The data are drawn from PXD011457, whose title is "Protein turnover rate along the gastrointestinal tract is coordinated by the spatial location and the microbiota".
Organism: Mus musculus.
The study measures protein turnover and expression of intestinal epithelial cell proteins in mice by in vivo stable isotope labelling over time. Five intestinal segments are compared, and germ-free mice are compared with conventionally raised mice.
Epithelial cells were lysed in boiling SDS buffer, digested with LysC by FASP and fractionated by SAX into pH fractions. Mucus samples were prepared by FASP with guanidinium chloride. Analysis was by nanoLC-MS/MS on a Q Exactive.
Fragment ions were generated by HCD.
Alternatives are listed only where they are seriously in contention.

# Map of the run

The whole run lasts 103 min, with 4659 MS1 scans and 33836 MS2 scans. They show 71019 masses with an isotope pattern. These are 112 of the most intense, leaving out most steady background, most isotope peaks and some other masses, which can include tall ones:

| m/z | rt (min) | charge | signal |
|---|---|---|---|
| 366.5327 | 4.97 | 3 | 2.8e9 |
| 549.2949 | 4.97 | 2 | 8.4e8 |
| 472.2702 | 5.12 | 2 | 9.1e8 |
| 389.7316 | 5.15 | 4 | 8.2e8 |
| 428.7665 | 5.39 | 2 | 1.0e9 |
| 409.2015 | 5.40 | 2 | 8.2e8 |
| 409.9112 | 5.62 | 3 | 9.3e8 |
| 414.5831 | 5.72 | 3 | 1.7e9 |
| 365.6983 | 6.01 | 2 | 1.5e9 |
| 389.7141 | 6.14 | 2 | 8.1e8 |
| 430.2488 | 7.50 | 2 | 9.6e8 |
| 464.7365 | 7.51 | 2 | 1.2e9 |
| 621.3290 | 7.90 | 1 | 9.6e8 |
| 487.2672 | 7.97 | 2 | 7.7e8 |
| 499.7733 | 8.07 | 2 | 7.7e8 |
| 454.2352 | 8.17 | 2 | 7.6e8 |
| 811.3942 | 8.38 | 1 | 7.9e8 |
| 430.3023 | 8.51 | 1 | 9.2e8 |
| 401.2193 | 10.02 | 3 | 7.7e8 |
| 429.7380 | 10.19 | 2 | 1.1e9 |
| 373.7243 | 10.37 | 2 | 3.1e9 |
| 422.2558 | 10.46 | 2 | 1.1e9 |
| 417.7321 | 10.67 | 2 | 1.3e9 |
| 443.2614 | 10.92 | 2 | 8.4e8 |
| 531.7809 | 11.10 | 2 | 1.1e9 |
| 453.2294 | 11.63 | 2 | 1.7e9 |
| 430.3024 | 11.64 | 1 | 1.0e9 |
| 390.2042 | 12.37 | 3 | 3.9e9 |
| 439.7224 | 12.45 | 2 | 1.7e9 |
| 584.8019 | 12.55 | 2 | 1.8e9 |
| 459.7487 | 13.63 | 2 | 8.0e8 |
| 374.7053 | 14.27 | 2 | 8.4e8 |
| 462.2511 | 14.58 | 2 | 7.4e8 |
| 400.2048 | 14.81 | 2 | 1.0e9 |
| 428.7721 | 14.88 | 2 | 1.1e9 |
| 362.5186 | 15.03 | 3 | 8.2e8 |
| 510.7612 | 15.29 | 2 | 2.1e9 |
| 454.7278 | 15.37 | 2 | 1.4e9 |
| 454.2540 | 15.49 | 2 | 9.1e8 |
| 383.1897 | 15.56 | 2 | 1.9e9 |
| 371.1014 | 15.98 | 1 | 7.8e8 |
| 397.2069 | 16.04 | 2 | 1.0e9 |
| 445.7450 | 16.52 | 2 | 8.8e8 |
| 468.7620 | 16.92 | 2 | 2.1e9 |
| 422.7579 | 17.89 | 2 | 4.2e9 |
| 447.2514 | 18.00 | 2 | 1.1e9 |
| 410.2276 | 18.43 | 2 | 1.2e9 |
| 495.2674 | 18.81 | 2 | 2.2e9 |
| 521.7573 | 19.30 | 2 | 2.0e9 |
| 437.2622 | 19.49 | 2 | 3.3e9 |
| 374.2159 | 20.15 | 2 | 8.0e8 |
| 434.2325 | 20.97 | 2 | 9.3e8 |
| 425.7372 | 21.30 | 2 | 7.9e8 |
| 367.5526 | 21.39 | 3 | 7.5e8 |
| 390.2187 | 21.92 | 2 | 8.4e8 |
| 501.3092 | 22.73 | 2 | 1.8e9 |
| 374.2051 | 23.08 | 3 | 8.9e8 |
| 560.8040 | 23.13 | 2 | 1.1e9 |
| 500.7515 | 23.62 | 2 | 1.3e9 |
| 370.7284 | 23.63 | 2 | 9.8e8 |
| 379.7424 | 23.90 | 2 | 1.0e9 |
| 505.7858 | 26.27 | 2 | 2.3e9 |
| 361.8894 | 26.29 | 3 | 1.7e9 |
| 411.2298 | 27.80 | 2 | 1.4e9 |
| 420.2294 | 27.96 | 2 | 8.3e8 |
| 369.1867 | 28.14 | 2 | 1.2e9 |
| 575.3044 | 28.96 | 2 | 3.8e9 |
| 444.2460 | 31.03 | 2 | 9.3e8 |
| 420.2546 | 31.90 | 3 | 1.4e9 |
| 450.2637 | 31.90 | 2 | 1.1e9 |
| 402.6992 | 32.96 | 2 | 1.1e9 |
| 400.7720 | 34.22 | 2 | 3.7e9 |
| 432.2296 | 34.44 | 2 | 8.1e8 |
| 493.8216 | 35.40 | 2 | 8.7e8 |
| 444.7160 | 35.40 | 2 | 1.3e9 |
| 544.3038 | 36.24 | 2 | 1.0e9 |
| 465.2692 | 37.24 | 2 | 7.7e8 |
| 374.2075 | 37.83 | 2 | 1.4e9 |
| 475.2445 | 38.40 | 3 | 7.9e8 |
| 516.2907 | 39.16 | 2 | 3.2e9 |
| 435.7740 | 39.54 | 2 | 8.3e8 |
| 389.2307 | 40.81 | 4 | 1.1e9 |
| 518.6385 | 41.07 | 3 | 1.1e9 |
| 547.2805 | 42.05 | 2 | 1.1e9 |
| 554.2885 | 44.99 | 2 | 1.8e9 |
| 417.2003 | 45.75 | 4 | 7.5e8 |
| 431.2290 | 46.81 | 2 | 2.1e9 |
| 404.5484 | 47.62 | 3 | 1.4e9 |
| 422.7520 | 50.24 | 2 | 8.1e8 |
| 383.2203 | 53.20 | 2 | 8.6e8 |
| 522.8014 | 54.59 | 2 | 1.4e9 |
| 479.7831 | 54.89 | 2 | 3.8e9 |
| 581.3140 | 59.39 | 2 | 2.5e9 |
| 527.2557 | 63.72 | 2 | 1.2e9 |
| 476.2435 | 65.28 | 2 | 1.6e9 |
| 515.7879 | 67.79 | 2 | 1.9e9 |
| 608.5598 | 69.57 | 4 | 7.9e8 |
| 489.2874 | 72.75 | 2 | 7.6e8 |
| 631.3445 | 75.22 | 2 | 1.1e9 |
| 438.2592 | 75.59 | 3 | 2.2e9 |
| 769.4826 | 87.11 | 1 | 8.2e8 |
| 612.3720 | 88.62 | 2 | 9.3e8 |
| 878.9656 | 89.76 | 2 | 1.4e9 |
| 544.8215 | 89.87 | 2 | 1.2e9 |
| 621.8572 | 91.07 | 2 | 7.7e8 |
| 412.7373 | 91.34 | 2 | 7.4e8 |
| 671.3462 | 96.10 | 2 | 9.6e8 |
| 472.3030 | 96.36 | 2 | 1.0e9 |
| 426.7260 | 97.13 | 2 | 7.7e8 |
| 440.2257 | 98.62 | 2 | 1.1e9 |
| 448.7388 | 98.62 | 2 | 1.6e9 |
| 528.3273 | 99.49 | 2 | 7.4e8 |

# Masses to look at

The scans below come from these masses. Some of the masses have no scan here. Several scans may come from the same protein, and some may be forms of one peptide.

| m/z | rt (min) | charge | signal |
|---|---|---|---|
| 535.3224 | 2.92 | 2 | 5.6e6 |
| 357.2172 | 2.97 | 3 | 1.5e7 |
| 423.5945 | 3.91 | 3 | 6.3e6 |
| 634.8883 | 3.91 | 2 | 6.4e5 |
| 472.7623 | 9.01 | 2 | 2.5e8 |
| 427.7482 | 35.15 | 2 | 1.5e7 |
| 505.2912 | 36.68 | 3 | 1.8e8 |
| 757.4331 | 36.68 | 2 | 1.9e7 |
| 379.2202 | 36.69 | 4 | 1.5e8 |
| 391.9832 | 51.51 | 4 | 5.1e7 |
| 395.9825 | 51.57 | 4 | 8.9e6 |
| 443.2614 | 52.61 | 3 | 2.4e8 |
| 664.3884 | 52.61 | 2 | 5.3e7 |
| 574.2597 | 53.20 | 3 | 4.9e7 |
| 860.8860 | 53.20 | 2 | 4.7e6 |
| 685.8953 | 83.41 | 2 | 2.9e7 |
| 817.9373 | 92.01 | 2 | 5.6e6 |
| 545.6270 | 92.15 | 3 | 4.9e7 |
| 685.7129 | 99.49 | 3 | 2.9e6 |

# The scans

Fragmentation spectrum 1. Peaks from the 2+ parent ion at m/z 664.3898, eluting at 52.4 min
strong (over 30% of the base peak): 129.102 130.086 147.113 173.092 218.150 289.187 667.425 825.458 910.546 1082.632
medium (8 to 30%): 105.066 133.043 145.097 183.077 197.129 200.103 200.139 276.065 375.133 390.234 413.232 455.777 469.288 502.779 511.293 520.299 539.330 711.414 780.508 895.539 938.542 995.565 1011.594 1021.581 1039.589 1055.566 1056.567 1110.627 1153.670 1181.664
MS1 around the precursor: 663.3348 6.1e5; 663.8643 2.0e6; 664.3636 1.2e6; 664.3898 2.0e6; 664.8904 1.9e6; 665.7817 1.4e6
Annotated peaks: 147.113 is y1, 218.150 is y2, 289.187 is y3, 390.234 is y4, 200.103 is b2, 469.288 is b4, 711.414 is b6, 825.458 is b7, 413.232 is b7++, 938.542 is b8, 1039.589 is b9, 520.299 is b9++, 1110.627 is b10, 1181.664 is b11, 129.102 is y1-H2O, 130.086 is y1-NH3, 200.139 is y2-H2O, 183.077 is b2-NH3, 1021.581 is b9-H2O, 511.293 is b9-H2O++, 910.546 is a8, 1011.594 is a9, 1082.632 is a10, 1153.670 is a11, 145.097 is TA-CO internal, 173.092 is TA internal
Top hit: AQLRELNITAAK
Chance of being right: 0.99
Next best: -
Source protein: Small ribosomal subunit protein eS7 (Rps7, P62082)

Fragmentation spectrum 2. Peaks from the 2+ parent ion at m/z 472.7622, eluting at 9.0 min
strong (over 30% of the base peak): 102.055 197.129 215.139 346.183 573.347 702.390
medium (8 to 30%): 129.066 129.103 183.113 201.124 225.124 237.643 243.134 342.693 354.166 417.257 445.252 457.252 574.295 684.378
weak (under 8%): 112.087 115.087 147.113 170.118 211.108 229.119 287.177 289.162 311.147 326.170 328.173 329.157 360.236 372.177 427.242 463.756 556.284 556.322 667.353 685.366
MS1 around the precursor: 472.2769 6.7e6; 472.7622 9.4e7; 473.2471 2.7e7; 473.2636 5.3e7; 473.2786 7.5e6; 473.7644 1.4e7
Annotated peaks: 147.113 is y1, 360.236 is y3, 417.257 is y4, 237.643 is y5++, 573.347 is y6, 287.177 is y6++, 702.390 is y7, 243.134 is b2, 372.177 is b3, 129.103 is y1-H2O, 457.252 is y5-NH3, 556.322 is y6-NH3, 684.378 is y7-H2O, 685.366 is y7-NH3, 342.693 is y7-H2O++, 225.124 is b2-H2O, 354.166 is b3-H2O, 102.055 is a1, 215.139 is a2, 463.756 is precursor-H2O++, 201.124 is EV-CO internal, 211.108 is EV-H2O internal, 229.119 is EV internal, 328.173 is GGGR internal, 112.087 is imm R-NH3
Top hit: EIEVGGGRK
Chance of being right: 0.99
Next best: -
Source protein: Small ribosomal subunit protein eS7 (Rps7, P62082)

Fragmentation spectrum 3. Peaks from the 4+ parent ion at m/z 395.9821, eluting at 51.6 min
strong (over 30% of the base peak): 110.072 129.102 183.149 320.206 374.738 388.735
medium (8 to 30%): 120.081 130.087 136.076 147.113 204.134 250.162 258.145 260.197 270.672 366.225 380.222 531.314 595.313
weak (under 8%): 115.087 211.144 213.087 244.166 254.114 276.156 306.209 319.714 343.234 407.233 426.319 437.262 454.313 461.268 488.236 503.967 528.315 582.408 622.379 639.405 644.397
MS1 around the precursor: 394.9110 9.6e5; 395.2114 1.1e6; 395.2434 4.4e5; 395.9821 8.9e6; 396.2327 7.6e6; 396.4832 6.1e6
Annotated peaks: 147.113 is y1, 260.197 is y2, 407.233 is y3, 595.313 is y5, 270.672 is b4++, 639.405 is b5, 320.206 is b5++, 388.735 is b6++, 437.262 is b7++, 129.102 is y1-H2O, 130.087 is y1-NH3, 343.234 is y3-CH4SO, 531.314 is y5-CH4SO, 644.397 is y6-CH4SO, 366.225 is b3-H2O, 622.379 is b5-NH3, 380.222 is b6-NH3++, 528.315 is b9-H2O++, 183.149 is PI-CO internal, 211.144 is PI internal, 110.072 is imm H
Top hit: NLRRVHPISTM[+15.9949]IK
Chance of being right: 0.99
Next best: -
Source protein: L-lactate dehydrogenase A chain (Ldha, P06151)

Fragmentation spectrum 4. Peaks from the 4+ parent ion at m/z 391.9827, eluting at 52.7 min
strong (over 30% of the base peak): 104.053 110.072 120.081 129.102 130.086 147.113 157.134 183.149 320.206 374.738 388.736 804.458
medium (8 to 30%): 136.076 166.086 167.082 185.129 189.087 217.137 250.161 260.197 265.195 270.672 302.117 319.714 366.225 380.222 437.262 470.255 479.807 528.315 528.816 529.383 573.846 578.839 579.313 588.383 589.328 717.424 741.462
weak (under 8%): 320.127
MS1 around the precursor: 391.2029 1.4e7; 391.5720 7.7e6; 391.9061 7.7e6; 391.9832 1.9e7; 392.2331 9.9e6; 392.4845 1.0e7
Compared with scan 3, this peptide measures about 16.00 Da lighter. Recurring here: that scan's b4++, b5++, b6++, b7++, y1 and y2. Shifted by that mass: scan 3's y5 to 579.313.
Annotated peaks: 147.113 is y1, 260.197 is y2, 579.313 is y5, 270.672 is b4++, 320.206 is b5++, 388.736 is b6++, 437.262 is b7++, 129.102 is y1-H2O, 130.086 is y1-NH3, 717.424 is y12-NH3++, 366.225 is b3-H2O, 380.222 is b6-NH3++, 528.315 is b9-H2O++, 578.839 is b10-H2O++, 189.087 is ST internal, 302.117 is STM-H2O internal, 320.127 is STM internal, 104.053 is imm M, 110.072 is imm H, 528.816 is b9-H2O++ isotope
Top hit: NLRRVHPISTMIK
Chance of being right: 0.99
Next best: -
Source protein: L-lactate dehydrogenase A chain (Ldha, P06151)

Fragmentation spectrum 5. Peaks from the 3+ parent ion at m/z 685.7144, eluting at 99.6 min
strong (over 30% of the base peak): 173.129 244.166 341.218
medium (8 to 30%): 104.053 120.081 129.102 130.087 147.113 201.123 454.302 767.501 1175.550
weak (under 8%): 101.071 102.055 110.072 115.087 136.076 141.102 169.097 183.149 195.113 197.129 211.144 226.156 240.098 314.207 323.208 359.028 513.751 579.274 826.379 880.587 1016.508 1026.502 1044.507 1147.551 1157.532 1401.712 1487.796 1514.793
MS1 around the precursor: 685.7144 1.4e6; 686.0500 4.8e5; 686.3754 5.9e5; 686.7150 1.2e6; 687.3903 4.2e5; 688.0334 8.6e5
Annotated peaks: 147.113 is y1, 244.166 is y2, 341.218 is y3, 454.302 is y4, 767.501 is y7, 880.587 is y8, 201.123 is b2, 1044.507 is b11, 1175.550 is b12, 129.102 is y1-H2O, 130.087 is y1-NH3, 226.156 is y2-H2O, 323.208 is y3-H2O, 1026.502 is b11-H2O, 513.751 is b11-H2O++, 1157.532 is b12-H2O, 579.274 is b12-H2O++, 173.129 is a2, 1016.508 is a11, 1147.551 is a12, 183.149 is IP-CO internal, 195.113 is PP internal, 211.144 is IP internal, 314.207 is ISL internal, 102.055 is imm E, 104.053 is imm M
Top hit: SLEAARGNGTSMISLIIPPK
Chance of being right: 0.90
Next best: -
Source protein: Eukaryotic peptide chain release factor subunit 1 (Etf1, Q8BWY3)

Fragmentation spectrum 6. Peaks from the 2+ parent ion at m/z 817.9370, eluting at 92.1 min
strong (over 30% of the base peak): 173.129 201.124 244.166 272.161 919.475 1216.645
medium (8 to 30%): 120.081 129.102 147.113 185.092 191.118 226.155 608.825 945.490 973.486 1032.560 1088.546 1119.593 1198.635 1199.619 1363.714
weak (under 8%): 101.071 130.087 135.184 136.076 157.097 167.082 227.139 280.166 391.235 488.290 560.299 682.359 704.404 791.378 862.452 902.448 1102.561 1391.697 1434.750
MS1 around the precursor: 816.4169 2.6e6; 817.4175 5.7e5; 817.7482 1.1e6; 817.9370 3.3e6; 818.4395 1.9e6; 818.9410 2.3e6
Annotated peaks: 147.113 is y1, 244.166 is y2, 391.235 is y3, 862.452 is y8, 919.475 is y9, 1032.560 is y10, 1119.593 is y11, 560.299 is y11++, 1216.645 is y12, 608.825 is y12++, 1363.714 is y13, 682.359 is y13++, 1434.750 is y14, 201.124 is b2, 272.161 is b3, 1391.697 is b14, 129.102 is y1-H2O, 130.087 is y1-NH3, 226.155 is y2-H2O, 227.139 is y2-NH3, 902.448 is y9-NH3, 1102.561 is y11-NH3, 1198.635 is y12-H2O, 1199.619 is y12-NH3, 173.129 is a2, 157.097 is PS-CO internal, 167.082 is PS-H2O internal, 185.092 is PS internal, 120.081 is imm F
Top hit: SIAFPSIGSGRNGFPK
Chance of being right: 0.99
Next best: -
Source protein: Core histone macro-H2A.1 (Macroh2a1, Q9QZQ8)

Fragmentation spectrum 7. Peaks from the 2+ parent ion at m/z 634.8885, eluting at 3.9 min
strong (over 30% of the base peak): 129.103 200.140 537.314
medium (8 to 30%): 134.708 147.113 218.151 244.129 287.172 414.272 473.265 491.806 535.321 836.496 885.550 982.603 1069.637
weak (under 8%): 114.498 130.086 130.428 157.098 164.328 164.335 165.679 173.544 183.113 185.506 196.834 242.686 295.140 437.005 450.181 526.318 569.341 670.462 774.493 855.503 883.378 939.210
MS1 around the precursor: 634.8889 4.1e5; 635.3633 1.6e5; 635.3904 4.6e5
Annotated peaks: 147.113 is y1, 218.151 is y2, 414.272 is y4, 670.462 is y6, 885.550 is y8, 982.603 is y9, 491.806 is y9++, 1069.637 is y10, 535.321 is y10++, 200.140 is b2, 287.172 is b3, 855.503 is b8, 526.318 is b10++, 129.103 is y1-H2O, 130.086 is y1-NH3, 183.113 is b2-NH3, 569.341 is PSQKK internal
Top hit: AKSPSQKKPVAK
Chance of being right: 0.99
Next best: -
Source protein: Core histone macro-H2A.1 (Macroh2a1, Q9QZQ8)

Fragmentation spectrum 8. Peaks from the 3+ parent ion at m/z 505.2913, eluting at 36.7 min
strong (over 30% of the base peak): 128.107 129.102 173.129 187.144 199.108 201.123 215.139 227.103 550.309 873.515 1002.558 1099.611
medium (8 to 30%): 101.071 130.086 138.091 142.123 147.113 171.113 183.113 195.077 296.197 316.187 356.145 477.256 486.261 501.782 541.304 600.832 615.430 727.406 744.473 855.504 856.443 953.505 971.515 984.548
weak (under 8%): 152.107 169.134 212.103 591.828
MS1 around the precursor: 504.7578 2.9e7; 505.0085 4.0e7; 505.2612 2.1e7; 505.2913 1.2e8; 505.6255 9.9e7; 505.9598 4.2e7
Annotated peaks: 147.113 is y1, 615.430 is y5, 744.473 is y6, 873.515 is y7, 1002.558 is y8, 501.782 is y8++, 1099.611 is y9, 550.309 is y9++, 600.832 is y10++, 201.123 is b2, 129.102 is y1-H2O, 130.086 is y1-NH3, 855.504 is y7-H2O, 984.548 is y8-H2O, 541.304 is y9-H2O++, 591.828 is y10-H2O++, 183.113 is b2-H2O, 296.197 is b3-H2O, 173.129 is a2, 171.113 is TP-CO internal, 187.144 is TL-CO internal, 199.108 is TP internal, 215.139 is TL internal, 227.103 is PE internal, 316.187 is TLT internal, 356.145 is PEE internal
Top hit: VTLTPEEEARLKK
Chance of being right: 0.99
Next best: -
Source protein: L-lactate dehydrogenase A chain (Ldha, P06151)

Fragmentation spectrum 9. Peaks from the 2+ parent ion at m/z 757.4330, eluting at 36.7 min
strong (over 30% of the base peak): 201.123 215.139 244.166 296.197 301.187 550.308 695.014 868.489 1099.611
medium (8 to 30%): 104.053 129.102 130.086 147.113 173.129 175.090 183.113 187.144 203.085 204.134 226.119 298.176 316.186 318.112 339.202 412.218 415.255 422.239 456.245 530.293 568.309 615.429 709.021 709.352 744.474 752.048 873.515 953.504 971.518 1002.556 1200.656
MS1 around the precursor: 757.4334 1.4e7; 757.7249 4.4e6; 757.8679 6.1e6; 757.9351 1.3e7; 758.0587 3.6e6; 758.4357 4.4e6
Same neutral mass as scan 8, at another charge and at about the same time. Recurring here: scan 8's b2, y1, y5, y6, y7, y8, y9 and y9++.
Annotated peaks: 147.113 is y1, 615.429 is y5, 744.474 is y6, 873.515 is y7, 1002.556 is y8, 1099.611 is y9, 550.308 is y9++, 1200.656 is y10, 201.123 is b2, 415.255 is b4, 129.102 is y1-H2O, 130.086 is y1-NH3, 183.113 is b2-H2O, 296.197 is b3-H2O, 173.129 is a2, 298.176 is TLT-H2O internal, 316.186 is TLT internal
Top hit: VTLTPEEEARLKK
Chance of being right: 0.99
Next best: -
Source protein: L-lactate dehydrogenase A chain (Ldha, P06151)
Probable co-eluting peptide: MADSGGQPQLTQPGK/2 at m/z 757.87, with 203.085 is b2, 204.134 is y2, 301.187 is y3, 318.112 is b3, 530.293 is y5, 868.489 is y8

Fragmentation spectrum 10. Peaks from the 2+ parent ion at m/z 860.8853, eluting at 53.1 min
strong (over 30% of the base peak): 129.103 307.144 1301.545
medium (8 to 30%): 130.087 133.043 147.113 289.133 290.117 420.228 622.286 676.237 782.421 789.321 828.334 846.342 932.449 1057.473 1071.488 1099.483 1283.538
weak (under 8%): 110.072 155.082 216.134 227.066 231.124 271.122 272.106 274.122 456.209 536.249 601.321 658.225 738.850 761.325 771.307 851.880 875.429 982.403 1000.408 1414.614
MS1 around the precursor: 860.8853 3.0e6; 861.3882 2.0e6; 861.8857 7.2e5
Annotated peaks: 147.113 is y1, 307.144 is y2, 420.228 is y3, 622.286 is y5, 875.429 is y8, 932.449 is y9, 601.321 is y11++, 738.850 is y13++, 676.237 is b5, 789.321 is b6, 846.342 is b7, 1000.408 is b9, 1099.483 is b10, 1301.545 is b12, 129.103 is y1-H2O, 130.087 is y1-NH3, 289.133 is y2-H2O, 290.117 is y2-NH3, 227.066 is b2-H2O, 658.225 is b5-H2O, 771.307 is b6-H2O, 828.334 is b7-H2O, 982.403 is b9-H2O, 1283.538 is b12-H2O, 761.325 is a6, 1071.488 is a10, 851.880 is precursor-H2O++, 155.082 is GP internal, 274.122 is IC[+57.0215] internal, 456.209 is PGVSD internal, 133.043 is imm C(cam)
Top hit: EDC[+57.0215]DRLGPGVSDIC[+57.0215]K
Chance of being right: 0.99
Next best: -
Source protein: Prosaposin (Psap, Q61207)

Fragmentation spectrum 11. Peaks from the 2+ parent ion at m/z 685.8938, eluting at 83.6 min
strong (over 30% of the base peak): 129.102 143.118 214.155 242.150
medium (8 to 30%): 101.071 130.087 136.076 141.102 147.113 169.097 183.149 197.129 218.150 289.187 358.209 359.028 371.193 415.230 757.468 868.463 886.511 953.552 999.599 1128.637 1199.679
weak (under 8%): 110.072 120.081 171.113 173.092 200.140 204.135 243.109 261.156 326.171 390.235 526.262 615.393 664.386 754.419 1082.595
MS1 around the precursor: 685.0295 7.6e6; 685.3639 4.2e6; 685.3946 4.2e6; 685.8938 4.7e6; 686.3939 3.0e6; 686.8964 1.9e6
Relative to scan 1, the neutral mass is about 43.01 Da heavier. Shared peaks include scan 1's y1, y2, y3 and y4. Moved by the same mass: that scan's b2 to 243.109, b6 to 754.419, b7 to 868.463, b9 to 1082.595.
Annotated peaks: 147.113 is y1, 218.150 is y2, 289.187 is y3, 390.235 is y4, 243.109 is b2, 754.419 is b6, 868.463 is b7, 1082.595 is b9, 129.102 is y1-H2O, 130.087 is y1-NH3, 200.140 is y2-H2O, 101.071 is imm Q
Top hit: [+43.0058]-AQLRELNITAAK
Chance of being right: 0.85
Next best: another sequence or form (prob. 0.15)
Source protein: Small ribosomal subunit protein eS7 (Rps7, P62082)

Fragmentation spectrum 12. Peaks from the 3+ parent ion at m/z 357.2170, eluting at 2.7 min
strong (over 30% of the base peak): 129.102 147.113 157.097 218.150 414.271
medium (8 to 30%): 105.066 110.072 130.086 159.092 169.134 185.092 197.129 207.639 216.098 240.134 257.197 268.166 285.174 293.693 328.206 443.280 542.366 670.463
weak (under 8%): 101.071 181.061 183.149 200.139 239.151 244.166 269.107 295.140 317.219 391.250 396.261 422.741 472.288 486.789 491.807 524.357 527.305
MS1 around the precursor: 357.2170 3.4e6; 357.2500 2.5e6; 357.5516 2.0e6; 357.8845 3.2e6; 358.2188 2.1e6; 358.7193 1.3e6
Relative to scan 7, the neutral mass is about 199.13 Da lighter. Recurring here: that scan's y1, y2, y4, y6 and y9++.
Annotated peaks: 147.113 is y1, 218.150 is y2, 317.219 is y3, 414.271 is y4, 207.639 is y4++, 542.366 is y5, 670.463 is y6, 443.280 is y8++, 491.807 is y9++, 328.206 is y9+++, 185.092 is b2, 129.102 is y1-H2O, 130.086 is y1-NH3, 200.139 is y2-H2O, 396.261 is y4-H2O, 391.250 is y7-NH3++, 157.097 is a2, 169.134 is PV-CO internal, 197.129 is PV internal, 216.098 is SQ internal, 257.197 is KK internal, 268.166 is PVA internal, 472.288 is SQKK internal, 101.071 is imm Q
Top hit: SPSQKKPVAK
Chance of being right: 0.99
Next best: -
Source protein: Core histone macro-H2A.1 (Macroh2a1, Q9QZQ8)

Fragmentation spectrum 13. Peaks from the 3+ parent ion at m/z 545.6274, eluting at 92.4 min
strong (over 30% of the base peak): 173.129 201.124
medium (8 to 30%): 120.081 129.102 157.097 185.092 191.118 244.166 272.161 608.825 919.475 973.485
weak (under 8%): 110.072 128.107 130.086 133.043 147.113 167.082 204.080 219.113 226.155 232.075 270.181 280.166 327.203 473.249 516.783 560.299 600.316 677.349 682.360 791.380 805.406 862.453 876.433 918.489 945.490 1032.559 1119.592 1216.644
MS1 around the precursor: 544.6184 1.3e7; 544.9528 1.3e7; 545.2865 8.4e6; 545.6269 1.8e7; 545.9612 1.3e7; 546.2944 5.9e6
Same neutral mass as scan 6, at another charge and at about the same time. The peaks in common include scan 6's y8, y9, y10, y11, y11++, y12, y12++ and y13++.
Annotated peaks: 147.113 is y1, 244.166 is y2, 862.453 is y8, 919.475 is y9, 1032.559 is y10, 516.783 is y10++, 1119.592 is y11, 560.299 is y11++, 1216.644 is y12, 608.825 is y12++, 682.360 is y13++, 201.124 is b2, 272.161 is b3, 129.102 is y1-H2O, 130.086 is y1-NH3, 226.155 is y2-H2O, 600.316 is y12-NH3++, 173.129 is a2, 157.097 is PS-CO internal, 167.082 is PS-H2O internal, 185.092 is PS internal, 191.118 is AF-CO internal, 219.113 is AF internal, 120.081 is imm F
Top hit: SIAFPSIGSGRNGFPK
Chance of being right: 0.99
Next best: -
Source protein: Core histone macro-H2A.1 (Macroh2a1, Q9QZQ8)

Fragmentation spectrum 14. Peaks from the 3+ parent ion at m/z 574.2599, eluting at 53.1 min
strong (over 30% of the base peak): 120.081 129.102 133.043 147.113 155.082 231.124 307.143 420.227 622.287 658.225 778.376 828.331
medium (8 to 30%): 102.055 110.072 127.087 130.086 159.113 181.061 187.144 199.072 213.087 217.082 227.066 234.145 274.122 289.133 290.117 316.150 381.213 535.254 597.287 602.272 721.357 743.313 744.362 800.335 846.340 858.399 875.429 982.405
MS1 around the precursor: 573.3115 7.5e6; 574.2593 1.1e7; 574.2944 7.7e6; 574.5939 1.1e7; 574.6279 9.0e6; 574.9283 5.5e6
Same neutral mass as scan 10, in a different charge state and at about the same time. The peaks in common include that scan's b7, y1, y2, y3, y5 and y8.
Annotated peaks: 147.113 is y1, 307.143 is y2, 420.227 is y3, 535.254 is y4, 622.287 is y5, 721.357 is y6, 778.376 is y7, 875.429 is y8, 846.340 is b7, 129.102 is y1-H2O, 130.086 is y1-NH3, 289.133 is y2-H2O, 290.117 is y2-NH3, 858.399 is y8-NH3, 227.066 is b2-H2O, 658.225 is b5-H2O, 828.331 is b7-H2O, 982.405 is b9-H2O, 102.055 is a1, 217.082 is a2, 127.087 is GP-CO internal, 155.082 is GP internal, 274.122 is IC[+57.0215] internal, 316.150 is SDI internal, 133.043 is imm C(cam)
Top hit: EDC[+57.0215]DRLGPGVSDIC[+57.0215]K
Chance of being right: 0.99
Next best: -
Source protein: Prosaposin (Psap, Q61207)

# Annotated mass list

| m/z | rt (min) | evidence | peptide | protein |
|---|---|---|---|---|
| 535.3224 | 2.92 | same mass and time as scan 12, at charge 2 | SPSQKKPVAK | Macroh2a1 |
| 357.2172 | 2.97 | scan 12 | SPSQKKPVAK | Macroh2a1 |
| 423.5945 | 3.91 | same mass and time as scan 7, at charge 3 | AKSPSQKKPVAK | Macroh2a1 |
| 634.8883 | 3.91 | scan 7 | AKSPSQKKPVAK | Macroh2a1 |
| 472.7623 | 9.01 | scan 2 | EIEVGGGRK | Rps7 |
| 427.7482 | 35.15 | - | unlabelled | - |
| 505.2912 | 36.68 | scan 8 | VTLTPEEEARLKK | Ldha |
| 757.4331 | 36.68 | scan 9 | VTLTPEEEARLKK | Ldha |
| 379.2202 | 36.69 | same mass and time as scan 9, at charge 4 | VTLTPEEEARLKK | Ldha |
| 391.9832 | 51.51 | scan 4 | NLRRVHPISTMIK | Ldha |
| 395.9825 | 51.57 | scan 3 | NLRRVHPISTM[+15.9949]IK | Ldha |
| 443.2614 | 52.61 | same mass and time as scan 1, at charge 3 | AQLRELNITAAK | Rps7 |
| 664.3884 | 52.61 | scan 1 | AQLRELNITAAK | Rps7 |
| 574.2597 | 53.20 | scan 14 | EDC[+57.0215]DRLGPGVSDIC[+57.0215]K | Psap |
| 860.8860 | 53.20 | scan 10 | EDC[+57.0215]DRLGPGVSDIC[+57.0215]K | Psap |
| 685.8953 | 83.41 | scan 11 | [+43.0058]-AQLRELNITAAK | Rps7 |
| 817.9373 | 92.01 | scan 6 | SIAFPSIGSGRNGFPK | Macroh2a1 |
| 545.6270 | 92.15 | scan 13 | SIAFPSIGSGRNGFPK | Macroh2a1 |
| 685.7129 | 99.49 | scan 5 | SLEAARGNGTSMISLIIPPK | Etf1 |

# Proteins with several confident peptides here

- Scans 1, 2 and 11: 2 peptides of Small ribosomal subunit protein eS7 (Rps7, P62082). These scans cover residues 38-58 of its 194 residues.
- Scans 3, 4, 8 and 9: 2 peptides of L-lactate dehydrogenase A chain (Ldha, P06151). These scans cover residues 266-278 and 306-318 of its 332 residues.
- Scans 6, 7, 12 and 13: 3 peptides of Core histone macro-H2A.1 (Macroh2a1, Q9QZQ8). These scans cover residues 136-147 and 305-320 of its 369 residues.